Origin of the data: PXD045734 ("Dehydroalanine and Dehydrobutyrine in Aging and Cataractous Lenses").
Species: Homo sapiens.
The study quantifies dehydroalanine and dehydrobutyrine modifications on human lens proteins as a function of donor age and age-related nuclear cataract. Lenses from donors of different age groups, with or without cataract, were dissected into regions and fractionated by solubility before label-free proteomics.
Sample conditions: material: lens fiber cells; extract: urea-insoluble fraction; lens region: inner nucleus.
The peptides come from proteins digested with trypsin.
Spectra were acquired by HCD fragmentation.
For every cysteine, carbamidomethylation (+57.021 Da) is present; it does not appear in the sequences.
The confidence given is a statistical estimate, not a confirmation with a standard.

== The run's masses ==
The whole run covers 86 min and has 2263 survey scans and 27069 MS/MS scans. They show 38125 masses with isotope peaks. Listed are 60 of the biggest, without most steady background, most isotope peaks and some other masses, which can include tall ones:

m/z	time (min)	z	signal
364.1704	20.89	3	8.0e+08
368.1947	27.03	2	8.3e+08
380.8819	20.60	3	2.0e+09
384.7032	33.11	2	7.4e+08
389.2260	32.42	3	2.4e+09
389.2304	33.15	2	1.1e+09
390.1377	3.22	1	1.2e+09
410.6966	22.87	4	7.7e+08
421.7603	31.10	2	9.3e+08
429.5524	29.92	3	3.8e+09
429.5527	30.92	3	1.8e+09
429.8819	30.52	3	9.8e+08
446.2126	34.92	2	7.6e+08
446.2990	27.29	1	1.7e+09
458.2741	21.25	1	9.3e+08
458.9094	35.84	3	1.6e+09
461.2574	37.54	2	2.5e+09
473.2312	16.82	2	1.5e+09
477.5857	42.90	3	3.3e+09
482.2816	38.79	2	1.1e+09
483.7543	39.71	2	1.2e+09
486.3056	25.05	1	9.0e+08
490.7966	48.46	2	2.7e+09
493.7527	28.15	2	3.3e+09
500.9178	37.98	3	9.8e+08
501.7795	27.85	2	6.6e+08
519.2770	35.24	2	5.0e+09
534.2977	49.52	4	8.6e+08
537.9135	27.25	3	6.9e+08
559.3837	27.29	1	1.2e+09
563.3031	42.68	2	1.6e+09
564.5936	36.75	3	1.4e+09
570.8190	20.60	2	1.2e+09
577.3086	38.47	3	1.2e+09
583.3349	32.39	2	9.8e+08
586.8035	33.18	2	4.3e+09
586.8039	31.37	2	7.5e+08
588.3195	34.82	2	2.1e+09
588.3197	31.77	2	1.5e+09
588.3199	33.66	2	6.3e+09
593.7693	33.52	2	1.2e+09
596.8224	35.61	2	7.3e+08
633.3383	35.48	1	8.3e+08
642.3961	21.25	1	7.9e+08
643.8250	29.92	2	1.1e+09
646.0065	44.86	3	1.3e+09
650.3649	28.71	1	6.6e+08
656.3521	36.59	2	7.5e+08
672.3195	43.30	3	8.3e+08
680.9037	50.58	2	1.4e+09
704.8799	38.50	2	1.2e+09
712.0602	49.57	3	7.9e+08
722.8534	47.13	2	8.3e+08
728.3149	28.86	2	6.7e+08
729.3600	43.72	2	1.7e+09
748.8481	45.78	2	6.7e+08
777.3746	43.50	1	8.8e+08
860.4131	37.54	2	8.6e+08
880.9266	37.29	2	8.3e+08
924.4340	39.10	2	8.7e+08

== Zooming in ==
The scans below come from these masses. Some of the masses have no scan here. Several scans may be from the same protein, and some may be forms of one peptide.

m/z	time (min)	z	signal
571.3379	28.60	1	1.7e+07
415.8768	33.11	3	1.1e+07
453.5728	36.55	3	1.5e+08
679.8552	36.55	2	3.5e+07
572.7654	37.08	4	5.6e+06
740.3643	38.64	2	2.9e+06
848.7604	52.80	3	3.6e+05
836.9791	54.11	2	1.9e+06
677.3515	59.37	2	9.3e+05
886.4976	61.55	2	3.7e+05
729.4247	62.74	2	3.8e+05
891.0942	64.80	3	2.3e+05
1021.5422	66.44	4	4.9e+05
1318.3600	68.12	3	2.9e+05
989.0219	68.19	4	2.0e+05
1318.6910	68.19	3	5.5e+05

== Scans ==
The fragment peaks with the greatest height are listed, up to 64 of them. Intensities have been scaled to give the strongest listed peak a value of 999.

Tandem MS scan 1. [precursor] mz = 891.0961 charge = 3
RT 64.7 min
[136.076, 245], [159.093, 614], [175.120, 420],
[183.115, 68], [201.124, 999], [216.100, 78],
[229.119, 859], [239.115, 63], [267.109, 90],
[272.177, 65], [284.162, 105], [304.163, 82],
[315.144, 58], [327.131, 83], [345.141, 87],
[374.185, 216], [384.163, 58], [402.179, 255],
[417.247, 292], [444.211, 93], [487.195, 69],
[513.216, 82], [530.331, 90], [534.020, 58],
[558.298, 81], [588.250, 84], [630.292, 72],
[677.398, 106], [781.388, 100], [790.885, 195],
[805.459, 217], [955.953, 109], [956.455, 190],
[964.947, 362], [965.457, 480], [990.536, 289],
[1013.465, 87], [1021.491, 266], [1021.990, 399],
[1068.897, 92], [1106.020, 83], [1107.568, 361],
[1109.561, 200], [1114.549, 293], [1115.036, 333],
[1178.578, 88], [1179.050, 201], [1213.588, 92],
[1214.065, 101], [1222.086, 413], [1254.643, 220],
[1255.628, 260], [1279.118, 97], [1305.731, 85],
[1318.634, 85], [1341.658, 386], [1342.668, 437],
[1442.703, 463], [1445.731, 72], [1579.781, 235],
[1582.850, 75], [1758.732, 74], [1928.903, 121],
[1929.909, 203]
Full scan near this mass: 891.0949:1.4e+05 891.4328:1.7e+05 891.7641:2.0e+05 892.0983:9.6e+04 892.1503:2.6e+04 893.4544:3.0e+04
Hits: none found

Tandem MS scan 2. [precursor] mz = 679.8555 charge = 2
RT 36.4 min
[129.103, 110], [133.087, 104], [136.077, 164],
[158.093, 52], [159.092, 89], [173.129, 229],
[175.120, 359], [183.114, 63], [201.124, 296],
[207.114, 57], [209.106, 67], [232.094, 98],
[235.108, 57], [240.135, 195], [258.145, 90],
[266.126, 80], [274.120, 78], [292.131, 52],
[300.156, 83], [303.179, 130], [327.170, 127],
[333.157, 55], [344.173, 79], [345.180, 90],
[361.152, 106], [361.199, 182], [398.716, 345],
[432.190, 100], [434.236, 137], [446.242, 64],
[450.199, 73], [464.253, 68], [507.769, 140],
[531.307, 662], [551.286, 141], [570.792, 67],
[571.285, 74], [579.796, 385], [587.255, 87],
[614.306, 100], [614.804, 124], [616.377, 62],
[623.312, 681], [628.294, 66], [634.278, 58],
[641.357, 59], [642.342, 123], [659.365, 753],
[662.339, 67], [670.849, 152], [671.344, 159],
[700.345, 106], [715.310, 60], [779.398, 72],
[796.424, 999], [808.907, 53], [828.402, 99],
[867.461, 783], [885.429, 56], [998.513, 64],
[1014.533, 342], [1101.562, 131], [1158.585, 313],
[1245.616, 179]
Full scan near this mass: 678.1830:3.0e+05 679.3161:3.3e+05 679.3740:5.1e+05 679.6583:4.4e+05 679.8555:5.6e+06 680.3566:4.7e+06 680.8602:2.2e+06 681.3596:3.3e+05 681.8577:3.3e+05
Hits:
1) LSGSFAHQGLWR: 99%
Fragment annotation:
- y1-NH3, 158.093
- Imm-W, 159.092
- a2, 173.129
- y1, 175.120
- b2-H2O, 183.114
- b2, 201.124
- int SF-CO, 207.114
- int AH, 209.106
- int SGS, 232.094
- int SF, 235.108
- b3-H2O, 240.135
- b3, 258.145
- int HQ, 266.126
- int GSF-H2O, 274.120
- int GSF, 292.131
- b4-H2O, 327.170
- y2-NH3, 344.173
- b4, 345.180
- y2, 361.199
- y6²⁺, 398.716
- y7²⁺, 434.236
- y8²⁺, 507.769
- y4, 531.307
- y9²⁺, 551.286
- y10-H2O²⁺, 570.792
- y10-NH3²⁺, 571.285
- y10²⁺, 579.796
- y11-H2O²⁺, 614.306
- y11-NH3²⁺, 614.804
- y11²⁺, 623.312
- y5-NH3, 642.342
- y5, 659.365
- precursor-H2O²⁺, 670.849
- precursor-NH3²⁺, 671.344
- b7, 700.345
- y6-NH3, 779.398
- y6, 796.424
- b8, 828.402
- y7, 867.461
- b9, 885.429
- b10, 998.513
- y8, 1014.533
- y9, 1101.562
- y10, 1158.585
- y11, 1245.616

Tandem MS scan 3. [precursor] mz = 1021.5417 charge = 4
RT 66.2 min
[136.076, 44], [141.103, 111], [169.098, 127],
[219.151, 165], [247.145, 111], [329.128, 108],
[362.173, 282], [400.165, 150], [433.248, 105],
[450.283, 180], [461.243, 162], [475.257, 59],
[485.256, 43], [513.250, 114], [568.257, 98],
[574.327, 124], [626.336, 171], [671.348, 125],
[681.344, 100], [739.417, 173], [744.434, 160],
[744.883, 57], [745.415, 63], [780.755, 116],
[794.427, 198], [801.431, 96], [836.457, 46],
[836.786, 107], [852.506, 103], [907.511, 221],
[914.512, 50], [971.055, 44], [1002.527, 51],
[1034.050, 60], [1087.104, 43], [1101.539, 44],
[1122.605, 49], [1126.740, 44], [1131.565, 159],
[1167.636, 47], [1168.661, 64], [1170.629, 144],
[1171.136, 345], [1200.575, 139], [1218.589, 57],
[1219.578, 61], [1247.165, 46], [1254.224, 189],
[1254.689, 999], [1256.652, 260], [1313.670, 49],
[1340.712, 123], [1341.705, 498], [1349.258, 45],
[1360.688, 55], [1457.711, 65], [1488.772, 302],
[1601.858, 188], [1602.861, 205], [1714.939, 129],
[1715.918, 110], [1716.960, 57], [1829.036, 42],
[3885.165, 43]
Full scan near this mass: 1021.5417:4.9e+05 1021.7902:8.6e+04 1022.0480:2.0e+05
Hits:
1) FVDVLGLEEESLGSVPAPACALLLLFPLTAQHEN[Deamidated]FRK selected as M+1: 85%
2) none of these: 15%
Fragment annotation:
- int PA-CO, 141.103
- int PA, 169.098
- a2, 219.151
- b2, 247.145
- int PAC, 329.128
- b3, 362.173
- int APAC, 400.165
- y3-NH3, 433.248
- y3, 450.283
- b4, 461.243
- int PACAL, 513.250
- int PAPACA, 568.257
- b5, 574.327
- int PACALL, 626.336
- y11²⁺, 671.348
- b7, 744.434
- y12²⁺, 744.883
- y20³⁺, 780.755
- y13²⁺, 801.431
- y22³⁺, 836.786
- y15²⁺, 914.512
- y16²⁺, 971.055
- b9, 1002.527
- b10, 1131.565
- y20²⁺, 1170.629
- y20²⁺ M+1, 1171.136
- b11-H2O, 1200.575
- b11, 1218.589
- y22²⁺, 1254.689
- b12-H2O, 1313.670
- y11, 1341.705
- b14-H2O, 1457.711
- y12, 1488.772
- y13, 1601.858
- y13 M+1, 1602.861
- y14, 1714.939

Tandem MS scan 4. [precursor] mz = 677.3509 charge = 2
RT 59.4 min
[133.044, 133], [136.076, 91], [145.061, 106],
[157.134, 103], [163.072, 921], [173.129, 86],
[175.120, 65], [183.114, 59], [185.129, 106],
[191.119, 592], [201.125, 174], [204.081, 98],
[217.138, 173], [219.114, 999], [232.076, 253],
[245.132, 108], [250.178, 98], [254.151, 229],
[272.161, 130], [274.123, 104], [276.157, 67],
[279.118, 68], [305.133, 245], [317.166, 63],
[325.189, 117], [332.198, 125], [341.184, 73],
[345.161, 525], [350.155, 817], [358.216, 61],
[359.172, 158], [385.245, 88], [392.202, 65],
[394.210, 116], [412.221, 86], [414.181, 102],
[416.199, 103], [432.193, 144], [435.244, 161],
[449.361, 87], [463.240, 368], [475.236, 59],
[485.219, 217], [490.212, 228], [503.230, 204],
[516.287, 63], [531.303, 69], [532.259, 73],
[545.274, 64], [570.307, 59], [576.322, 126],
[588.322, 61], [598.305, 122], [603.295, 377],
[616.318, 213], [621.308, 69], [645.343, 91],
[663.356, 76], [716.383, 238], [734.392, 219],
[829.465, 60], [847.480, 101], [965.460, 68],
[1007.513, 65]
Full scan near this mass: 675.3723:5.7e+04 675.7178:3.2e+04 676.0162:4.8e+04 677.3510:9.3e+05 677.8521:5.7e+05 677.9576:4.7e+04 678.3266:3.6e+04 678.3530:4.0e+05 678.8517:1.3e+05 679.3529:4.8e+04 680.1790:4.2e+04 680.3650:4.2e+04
Hits:
1) AFMILSALCAISG: 99%
Fragment annotation:
- Imm-C(cam), 133.044
- y2-H2O, 145.061
- int AL-CO, 157.134
- y2, 163.072
- int LS-CO, 173.129
- int LS-H2O, 183.114
- int AL, 185.129
- a2, 191.119
- int LS, 201.125
- int CA-CO, 204.081
- int MI-CO, 217.138
- b2, 219.114
- int CA, 232.076
- int MI, 245.132
- int LSA-H2O, 254.151
- int LSA, 272.161
- int LC, 274.123
- y3, 276.157
- int FM, 279.118
- int ALC, 345.161
- b3, 350.155
- int MIL, 358.216
- int ILSA, 385.245
- int FMI, 392.202
- int ALCA, 416.199
- int SALC, 432.193
- a4, 435.244
- b4, 463.240
- b5, 576.322
- b6-H2O, 645.343
- b6, 663.356
- b7-H2O, 716.383
- b7, 734.392
- b8-H2O, 829.465
- b8, 847.480
- b9, 1007.513

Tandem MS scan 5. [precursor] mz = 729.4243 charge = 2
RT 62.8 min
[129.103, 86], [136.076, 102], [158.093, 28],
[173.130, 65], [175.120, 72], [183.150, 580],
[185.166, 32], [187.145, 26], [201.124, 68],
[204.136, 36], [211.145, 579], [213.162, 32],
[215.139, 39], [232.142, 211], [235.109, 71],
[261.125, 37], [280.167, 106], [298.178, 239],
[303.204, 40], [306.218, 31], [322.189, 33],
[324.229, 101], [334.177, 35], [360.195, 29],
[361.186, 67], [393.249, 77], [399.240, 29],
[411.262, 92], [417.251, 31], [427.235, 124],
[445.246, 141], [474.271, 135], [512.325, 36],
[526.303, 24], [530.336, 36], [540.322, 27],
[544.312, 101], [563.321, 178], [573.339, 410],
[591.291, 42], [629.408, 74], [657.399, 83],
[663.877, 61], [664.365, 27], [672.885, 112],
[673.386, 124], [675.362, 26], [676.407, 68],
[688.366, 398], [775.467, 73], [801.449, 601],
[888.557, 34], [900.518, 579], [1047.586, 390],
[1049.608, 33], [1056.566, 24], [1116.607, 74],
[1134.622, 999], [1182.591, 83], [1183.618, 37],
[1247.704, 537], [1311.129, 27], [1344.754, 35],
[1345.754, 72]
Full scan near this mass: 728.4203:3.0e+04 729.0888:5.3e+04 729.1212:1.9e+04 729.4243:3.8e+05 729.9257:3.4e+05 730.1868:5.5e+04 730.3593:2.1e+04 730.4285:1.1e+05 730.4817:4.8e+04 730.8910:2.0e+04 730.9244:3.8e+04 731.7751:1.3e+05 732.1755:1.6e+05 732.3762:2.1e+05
Hits:
1) LPLSFVLDVLEGR: 99%
Fragment annotation:
- y1-NH3, 158.093
- int LS-CO, 173.130
- y1, 175.120
- a2, 183.150
- int VL-CO, 185.166
- int LS, 201.124
- b2, 211.145
- int VL, 213.162
- y2, 232.142
- int SF, 235.109
- int PLS-H2O, 280.167
- int PLS, 298.178
- b3-H2O, 306.218
- b3, 324.229
- int SFV, 334.177
- y3, 361.186
- b4-H2O, 393.249
- b4, 411.262
- int PLSF, 445.246
- y4, 474.271
- b5-H2O, 540.322
- int PLSFV, 544.312
- y5, 573.339
- a6, 629.408
- b6, 657.399
- y12-H2O²⁺, 663.877
- y12-NH3²⁺, 664.365
- y12²⁺, 672.885
- y12²⁺ M+1, 673.386
- y6, 688.366
- y7, 801.449
- y8, 900.518
- y9, 1047.586
- y10-H2O, 1116.607
- y10, 1134.622
- y11, 1247.704
- y12, 1344.754

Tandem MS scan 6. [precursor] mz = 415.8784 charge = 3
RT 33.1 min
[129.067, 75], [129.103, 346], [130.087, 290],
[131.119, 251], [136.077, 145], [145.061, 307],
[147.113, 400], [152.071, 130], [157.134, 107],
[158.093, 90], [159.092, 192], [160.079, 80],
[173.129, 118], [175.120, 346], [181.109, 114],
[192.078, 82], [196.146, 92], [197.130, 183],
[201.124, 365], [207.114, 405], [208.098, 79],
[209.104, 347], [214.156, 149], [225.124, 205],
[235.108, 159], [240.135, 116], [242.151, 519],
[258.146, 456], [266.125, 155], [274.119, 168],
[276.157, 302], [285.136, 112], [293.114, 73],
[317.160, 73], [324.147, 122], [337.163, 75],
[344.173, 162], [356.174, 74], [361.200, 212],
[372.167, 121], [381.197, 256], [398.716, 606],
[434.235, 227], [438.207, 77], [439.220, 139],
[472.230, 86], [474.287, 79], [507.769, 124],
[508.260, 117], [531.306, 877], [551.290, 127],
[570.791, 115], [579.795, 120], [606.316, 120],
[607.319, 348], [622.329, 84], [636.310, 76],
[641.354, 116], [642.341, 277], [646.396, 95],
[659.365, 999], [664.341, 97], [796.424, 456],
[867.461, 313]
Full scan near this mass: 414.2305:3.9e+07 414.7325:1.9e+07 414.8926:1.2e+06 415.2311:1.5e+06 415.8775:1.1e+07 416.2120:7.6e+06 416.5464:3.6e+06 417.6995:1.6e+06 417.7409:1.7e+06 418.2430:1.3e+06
Against scan 2, the neutral mass is about 113.08 Da lighter. The peaks in common include that scan's y5, y6, y6²⁺, y7, y7²⁺, y8²⁺, y9²⁺ and y10²⁺. Shifted by that mass: that scan's b3 to 145.061 (b2 here).
Hits:
1) SGSFAHQGLWR: 99%
Fragment annotation:
- b2, 145.061
- y1-NH3, 158.093
- Imm-W, 159.092
- y1, 175.120
- int AH-CO, 181.109
- int SF-CO, 207.114
- int AH, 209.104
- int SF, 235.108
- int HQ, 266.125
- int AHQ, 337.163
- y2-NH3, 344.173
- int FAH, 356.174
- y2, 361.200
- y6²⁺, 398.716
- y7²⁺, 434.235
- y3, 474.287
- y8²⁺, 507.769
- y4, 531.306
- y9²⁺, 551.290
- y10-H2O²⁺, 570.791
- y10²⁺, 579.795
- y5-NH3, 642.341
- y5, 659.365
- y6, 796.424
- y7, 867.461

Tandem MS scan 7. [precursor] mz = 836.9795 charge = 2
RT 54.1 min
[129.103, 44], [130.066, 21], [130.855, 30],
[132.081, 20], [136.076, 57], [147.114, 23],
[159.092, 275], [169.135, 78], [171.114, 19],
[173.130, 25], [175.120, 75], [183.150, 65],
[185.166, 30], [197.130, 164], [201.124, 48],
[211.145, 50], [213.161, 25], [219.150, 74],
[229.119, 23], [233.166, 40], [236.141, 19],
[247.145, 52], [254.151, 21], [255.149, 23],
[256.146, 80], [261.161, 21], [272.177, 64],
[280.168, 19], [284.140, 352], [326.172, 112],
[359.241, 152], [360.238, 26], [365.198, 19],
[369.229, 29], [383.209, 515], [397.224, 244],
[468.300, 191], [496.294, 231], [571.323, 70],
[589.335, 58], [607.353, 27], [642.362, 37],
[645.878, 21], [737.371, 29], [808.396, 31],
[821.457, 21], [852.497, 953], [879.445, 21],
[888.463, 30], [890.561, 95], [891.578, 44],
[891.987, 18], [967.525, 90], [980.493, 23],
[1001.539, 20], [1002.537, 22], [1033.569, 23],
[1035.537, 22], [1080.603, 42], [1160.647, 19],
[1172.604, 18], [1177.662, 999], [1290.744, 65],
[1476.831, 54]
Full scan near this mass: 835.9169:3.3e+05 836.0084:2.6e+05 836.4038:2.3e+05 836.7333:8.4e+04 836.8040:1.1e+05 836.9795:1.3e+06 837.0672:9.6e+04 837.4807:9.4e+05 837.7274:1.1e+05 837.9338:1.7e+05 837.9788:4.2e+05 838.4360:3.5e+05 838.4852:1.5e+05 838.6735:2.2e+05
Hits:
1) VPWIPLDPLAPDLAR: 99%
Fragment annotation:
- Imm-W, 159.092
- a2, 169.135
- y1, 175.120
- int IP-CO, 183.150
- b2, 197.130
- int LD-CO, 201.124
- int IP, 211.145
- int LD, 229.119
- int PW-CO, 256.146
- int PW, 284.140
- int PLD, 326.172
- y3, 359.241
- b3-H2O, 365.198
- b3, 383.209
- int PWI, 397.224
- a4, 468.300
- b4, 496.294
- y5, 571.323
- y11²⁺, 589.335
- y6, 642.362
- y12²⁺, 645.878
- b7, 821.457
- y8, 852.497
- y9, 967.525
- y10, 1080.603
- y11-NH3, 1160.647
- y11, 1177.662
- y12, 1290.744
- y13, 1476.831

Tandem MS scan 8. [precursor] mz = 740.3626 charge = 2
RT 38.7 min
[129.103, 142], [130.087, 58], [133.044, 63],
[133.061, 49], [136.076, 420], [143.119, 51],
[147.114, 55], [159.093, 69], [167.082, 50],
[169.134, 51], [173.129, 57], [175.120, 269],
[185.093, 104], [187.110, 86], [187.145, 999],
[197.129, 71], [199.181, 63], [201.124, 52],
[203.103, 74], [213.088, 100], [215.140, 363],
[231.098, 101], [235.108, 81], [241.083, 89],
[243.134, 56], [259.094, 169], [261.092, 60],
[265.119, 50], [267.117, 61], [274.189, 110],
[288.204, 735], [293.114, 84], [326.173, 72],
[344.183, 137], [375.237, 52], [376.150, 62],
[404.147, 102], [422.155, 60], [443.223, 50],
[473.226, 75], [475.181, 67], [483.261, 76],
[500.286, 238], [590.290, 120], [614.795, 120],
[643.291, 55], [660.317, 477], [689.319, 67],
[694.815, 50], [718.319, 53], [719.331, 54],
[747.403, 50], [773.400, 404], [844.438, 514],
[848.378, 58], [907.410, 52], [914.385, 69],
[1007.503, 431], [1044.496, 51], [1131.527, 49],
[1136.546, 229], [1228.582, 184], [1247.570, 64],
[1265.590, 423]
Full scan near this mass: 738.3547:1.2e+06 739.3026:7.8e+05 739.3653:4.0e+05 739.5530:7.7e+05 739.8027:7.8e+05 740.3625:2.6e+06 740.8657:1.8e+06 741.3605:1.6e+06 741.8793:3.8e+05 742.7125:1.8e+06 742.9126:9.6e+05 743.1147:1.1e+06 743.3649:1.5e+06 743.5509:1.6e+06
Hits:
1) TIEEYAICPDLR: 99%
Fragment annotation:
- Imm-C(cam), 133.044
- Imm-Y, 136.076
- y1, 175.120
- int PD-CO, 185.093
- a2, 187.145
- b2-H2O, 197.129
- int PD, 213.088
- b2, 215.140
- int EE-CO, 231.098
- int YA, 235.108
- int EE-H2O, 241.083
- int IE, 243.134
- int EE, 259.094
- int EY-CO, 265.119
- y2, 288.204
- int EY, 293.114
- b3-H2O, 326.173
- b3, 344.183
- int EEY-H2O, 404.147
- int EEY, 422.155
- b4, 473.226
- y4-NH3, 483.261
- y4, 500.286
- y5-NH3, 643.291
- y5, 660.317
- b6-H2O, 689.319
- y6, 773.400
- y7, 844.438
- y8, 1007.503
- y9, 1136.546
- y10-H2O, 1247.570
- y10, 1265.590

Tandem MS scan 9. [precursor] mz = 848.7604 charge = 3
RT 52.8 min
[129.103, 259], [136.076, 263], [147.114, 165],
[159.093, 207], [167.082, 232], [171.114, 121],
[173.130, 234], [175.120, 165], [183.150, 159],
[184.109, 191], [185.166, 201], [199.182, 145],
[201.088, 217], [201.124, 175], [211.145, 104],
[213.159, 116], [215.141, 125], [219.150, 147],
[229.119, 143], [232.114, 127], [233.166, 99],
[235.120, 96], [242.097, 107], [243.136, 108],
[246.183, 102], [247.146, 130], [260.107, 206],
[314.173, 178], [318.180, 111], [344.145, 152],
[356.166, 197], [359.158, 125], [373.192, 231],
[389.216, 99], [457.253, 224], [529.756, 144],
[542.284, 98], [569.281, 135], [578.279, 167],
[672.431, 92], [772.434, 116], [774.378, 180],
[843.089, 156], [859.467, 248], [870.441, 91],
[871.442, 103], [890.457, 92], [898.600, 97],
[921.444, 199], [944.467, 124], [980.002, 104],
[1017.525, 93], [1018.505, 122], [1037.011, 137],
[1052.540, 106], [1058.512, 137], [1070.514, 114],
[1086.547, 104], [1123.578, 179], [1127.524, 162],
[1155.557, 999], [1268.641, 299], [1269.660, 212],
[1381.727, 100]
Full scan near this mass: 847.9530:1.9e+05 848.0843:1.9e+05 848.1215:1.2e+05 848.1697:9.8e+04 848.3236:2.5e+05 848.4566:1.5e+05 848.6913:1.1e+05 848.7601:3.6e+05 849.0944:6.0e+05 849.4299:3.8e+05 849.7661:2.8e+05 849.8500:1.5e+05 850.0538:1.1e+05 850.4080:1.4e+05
Hits:
1) QMLVN[Deamidated]AFTEQILPHFSTEGPQR: 80%
2) QMLVNAFTEQ[Deamidated]ILPHFSTEGPQR: 10%
Fragment annotation, assuming the first:
- y1, 175.120
- a2, 232.114
- b2-H2O, 242.097
- b2, 260.107
- b3-NH3, 356.166
- int TEQ, 359.158
- b3, 373.192
- y4, 457.253
- y9²⁺, 529.756
- b5-H2O, 569.281
- y10²⁺, 578.279
- y7, 774.378
- precursor-NH3³⁺, 843.089
- y15²⁺, 870.441
- y8, 921.444
- y18²⁺, 1037.011
- y9, 1058.512
- y19²⁺, 1086.547
- y10, 1155.557
- y11, 1268.641
- y12, 1381.727

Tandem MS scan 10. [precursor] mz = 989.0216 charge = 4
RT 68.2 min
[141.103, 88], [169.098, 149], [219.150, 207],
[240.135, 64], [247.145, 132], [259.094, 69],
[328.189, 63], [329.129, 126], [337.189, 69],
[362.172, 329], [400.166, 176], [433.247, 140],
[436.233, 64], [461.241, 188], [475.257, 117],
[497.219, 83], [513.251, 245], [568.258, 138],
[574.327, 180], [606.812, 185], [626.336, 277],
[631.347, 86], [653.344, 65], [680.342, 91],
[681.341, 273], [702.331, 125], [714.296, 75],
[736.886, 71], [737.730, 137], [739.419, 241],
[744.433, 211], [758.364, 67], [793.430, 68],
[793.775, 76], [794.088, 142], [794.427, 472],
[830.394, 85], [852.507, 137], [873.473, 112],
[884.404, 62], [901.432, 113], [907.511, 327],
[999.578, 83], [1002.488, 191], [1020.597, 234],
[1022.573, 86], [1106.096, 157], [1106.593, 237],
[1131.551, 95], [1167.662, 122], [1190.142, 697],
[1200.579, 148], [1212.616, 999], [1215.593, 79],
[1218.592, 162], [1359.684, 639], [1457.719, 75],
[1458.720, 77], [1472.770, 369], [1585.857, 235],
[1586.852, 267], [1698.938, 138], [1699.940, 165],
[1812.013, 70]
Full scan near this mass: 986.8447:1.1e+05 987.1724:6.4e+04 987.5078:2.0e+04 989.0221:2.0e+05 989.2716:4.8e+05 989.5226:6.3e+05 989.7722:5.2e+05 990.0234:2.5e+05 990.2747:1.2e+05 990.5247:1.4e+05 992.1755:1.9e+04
Hits:
1) FVDVLGLEEESLGSVPAPACALLLLFPLTAQHENFR: 99%
Fragment annotation:
- int PA-CO, 141.103
- int PA, 169.098
- a2, 219.150
- int APA, 240.135
- b2, 247.145
- int EE, 259.094
- int DVL, 328.189
- int PAC, 329.129
- int PAPA, 337.189
- b3, 362.172
- int APAC, 400.166
- a4, 433.247
- y3, 436.233
- b4, 461.241
- int PAPAC, 497.219
- int PACAL, 513.251
- int PAPACA, 568.258
- b5, 574.327
- y10²⁺, 606.812
- int PACALL, 626.336
- b6, 631.347
- y11²⁺, 680.342
- y5, 702.331
- y12²⁺, 736.886
- y19³⁺, 737.730
- b7, 744.433
- y13²⁺, 793.430
- y6, 830.394
- b8, 873.473
- y7-NH3, 884.404
- y7, 901.432
- y8, 1002.488
- y19²⁺, 1106.096
- y19²⁺ M+1, 1106.593
- b10, 1131.551
- y21²⁺, 1190.142
- b11-H2O, 1200.579
- y10, 1212.616
- b11, 1218.592
- y11, 1359.684
- b14-H2O, 1457.719
- b14-H2O M+1, 1458.720
- y12, 1472.770
- y13, 1585.857
- y13 M+1, 1586.852
- y14, 1698.938
- y14 M+1, 1699.940
- y15, 1812.013

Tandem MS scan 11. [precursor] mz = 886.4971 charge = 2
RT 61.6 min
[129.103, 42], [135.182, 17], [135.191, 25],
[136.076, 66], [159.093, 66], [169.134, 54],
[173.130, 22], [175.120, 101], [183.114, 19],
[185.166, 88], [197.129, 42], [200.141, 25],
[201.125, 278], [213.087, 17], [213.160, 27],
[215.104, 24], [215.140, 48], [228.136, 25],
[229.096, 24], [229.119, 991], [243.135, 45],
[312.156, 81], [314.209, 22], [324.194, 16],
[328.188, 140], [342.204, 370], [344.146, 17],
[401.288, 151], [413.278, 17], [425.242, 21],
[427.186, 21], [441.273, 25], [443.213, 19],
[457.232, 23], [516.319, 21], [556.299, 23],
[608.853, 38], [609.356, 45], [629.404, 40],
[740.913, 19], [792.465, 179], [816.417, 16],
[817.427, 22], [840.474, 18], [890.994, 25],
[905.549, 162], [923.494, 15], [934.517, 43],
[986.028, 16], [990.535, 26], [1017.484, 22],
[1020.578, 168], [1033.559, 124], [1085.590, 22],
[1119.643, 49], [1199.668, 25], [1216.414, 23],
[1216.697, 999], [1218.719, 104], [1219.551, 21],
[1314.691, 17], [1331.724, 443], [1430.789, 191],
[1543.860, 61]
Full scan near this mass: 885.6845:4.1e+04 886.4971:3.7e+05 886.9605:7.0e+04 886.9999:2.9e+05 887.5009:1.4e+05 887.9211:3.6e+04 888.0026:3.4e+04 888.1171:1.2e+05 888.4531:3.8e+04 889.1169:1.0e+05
Hits:
1) VEIVDPVDIYLN[Deamidated]LLR: 99%
Fragment annotation:
- Imm-Y, 136.076
- int PV-CO, 169.134
- y1, 175.120
- int IV-CO, 185.166
- int PV, 197.129
- a2, 201.125
- int DP, 213.087
- int IV, 213.160
- int VD, 215.104
- int EI-CO, 215.140
- b2, 229.119
- int EI, 243.135
- int VDP, 312.156
- a3, 314.209
- b3-H2O, 324.194
- int IVD, 328.188
- b3, 342.204
- y3, 401.288
- a4, 413.278
- int IVDP, 425.242
- int DPVD, 427.186
- b4, 441.273
- int EIVD, 457.232
- y4, 516.319
- b5, 556.299
- y10²⁺, 608.853
- y10²⁺ M+1, 609.356
- y5, 629.404
- y6, 792.465
- y7, 905.549
- y8, 1020.578
- y9, 1119.643
- y10-NH3, 1199.668
- y10, 1216.697
- y11-NH3, 1314.691
- y11, 1331.724
- y12, 1430.789

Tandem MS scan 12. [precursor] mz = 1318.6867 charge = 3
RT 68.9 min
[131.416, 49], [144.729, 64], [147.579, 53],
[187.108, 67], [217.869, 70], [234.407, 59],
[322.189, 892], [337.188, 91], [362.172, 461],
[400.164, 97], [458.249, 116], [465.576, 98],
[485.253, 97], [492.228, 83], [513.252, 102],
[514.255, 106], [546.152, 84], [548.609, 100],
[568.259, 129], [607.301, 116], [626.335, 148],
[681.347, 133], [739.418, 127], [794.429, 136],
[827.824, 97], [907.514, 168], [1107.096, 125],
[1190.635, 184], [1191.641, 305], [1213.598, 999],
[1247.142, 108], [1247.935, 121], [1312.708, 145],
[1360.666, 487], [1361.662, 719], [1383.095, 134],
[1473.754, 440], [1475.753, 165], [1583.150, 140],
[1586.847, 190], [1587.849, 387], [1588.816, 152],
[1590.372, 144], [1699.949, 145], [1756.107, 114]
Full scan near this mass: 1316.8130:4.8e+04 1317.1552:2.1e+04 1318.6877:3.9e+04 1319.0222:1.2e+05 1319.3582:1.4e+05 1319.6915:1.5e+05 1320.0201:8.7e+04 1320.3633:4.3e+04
Against scan 10, the neutral mass is about 0.98 Da heavier. The peaks in common include scan 10's b3. Shifted by that mass, divided by the ion's charge: scan 10's y10 to 1213.598, y10²⁺ to 607.301, y11 to 1360.666, y12 to 1473.754, y13 to 1586.847.
Hits:
1) FVDVLGLEEESLGSVPAPACALLLLFPLTAQHEN[Deamidated]FR: 85%
2) none of these: 15%
Fragment annotation:
- int SV, 187.108
- y2, 322.189
- int PAPA, 337.188
- b3, 362.172
- int APAC, 400.164
- int PACAL, 513.252
- int PAPACA, 568.259
- y10²⁺, 607.301
- int PACALL, 626.335
- y21²⁺, 1190.635
- y10, 1213.598
- y11, 1360.666
- y11 M+1, 1361.662
- y12, 1473.754
- b14, 1475.753
- y13, 1586.847
- y14, 1699.949

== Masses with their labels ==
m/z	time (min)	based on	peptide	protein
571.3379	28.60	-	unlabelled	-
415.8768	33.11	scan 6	SGSFAHQGLWR	LIM2
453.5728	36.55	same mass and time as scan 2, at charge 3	LSGSFAHQGLWR	LIM2
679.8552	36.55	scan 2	LSGSFAHQGLWR	LIM2
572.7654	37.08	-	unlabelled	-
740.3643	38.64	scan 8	TIEEYAICPDLR	PGM5
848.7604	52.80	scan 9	QMLVN[Deamidated]AFTEQILPHFSTEGPQR (site uncertain)	TP53I3
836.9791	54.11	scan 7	VPWIPLDPLAPDLAR	JMJD7
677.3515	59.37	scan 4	AFMILSALCAISG	LIM2
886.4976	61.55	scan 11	VEIVDPVDIYLN[Deamidated]LLR	PGM5
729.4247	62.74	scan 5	LPLSFVLDVLEGR	JMJD7 (or a close relative)
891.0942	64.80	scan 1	unlabelled	-
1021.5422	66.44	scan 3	FVDVLGLEEESLGSVPAPACALLLLFPLTAQHEN[Deamidated]FRK selected as M+1	UCHL1
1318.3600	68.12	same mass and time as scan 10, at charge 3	FVDVLGLEEESLGSVPAPACALLLLFPLTAQHENFR	UCHL1
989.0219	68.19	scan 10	FVDVLGLEEESLGSVPAPACALLLLFPLTAQHENFR	UCHL1
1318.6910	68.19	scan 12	FVDVLGLEEESLGSVPAPACALLLLFPLTAQHEN[Deamidated]FR	UCHL1

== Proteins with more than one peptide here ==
- Scans 2, 4 and 6: 3 peptides of Lens fiber membrane intrinsic protein (LIM2, P55344). These scans cover residues 33-44 and 66-78 of its 173 residues.
- Scans 3, 10 and 12: 2 peptides of Ubiquitin carboxyl-terminal hydrolase isozyme L1 (UCHL1, P09936). These scans cover residues 28-64 of its 223 residues.
- Scans 5 and 7: 2 peptides of Bifunctional peptidase and (3S)-lysyl hydroxylase JMJD7 (JMJD7, P0C870). These scans cover residues 107-119 and 235-249 of its 316 residues. 1 of the peptides could also come from a close relative.
- Scans 8 and 11: 2 peptides of Phosphoglucomutase-like protein 5 (PGM5, Q15124). These scans cover residues 158-169 and 191-205 of its 567 residues.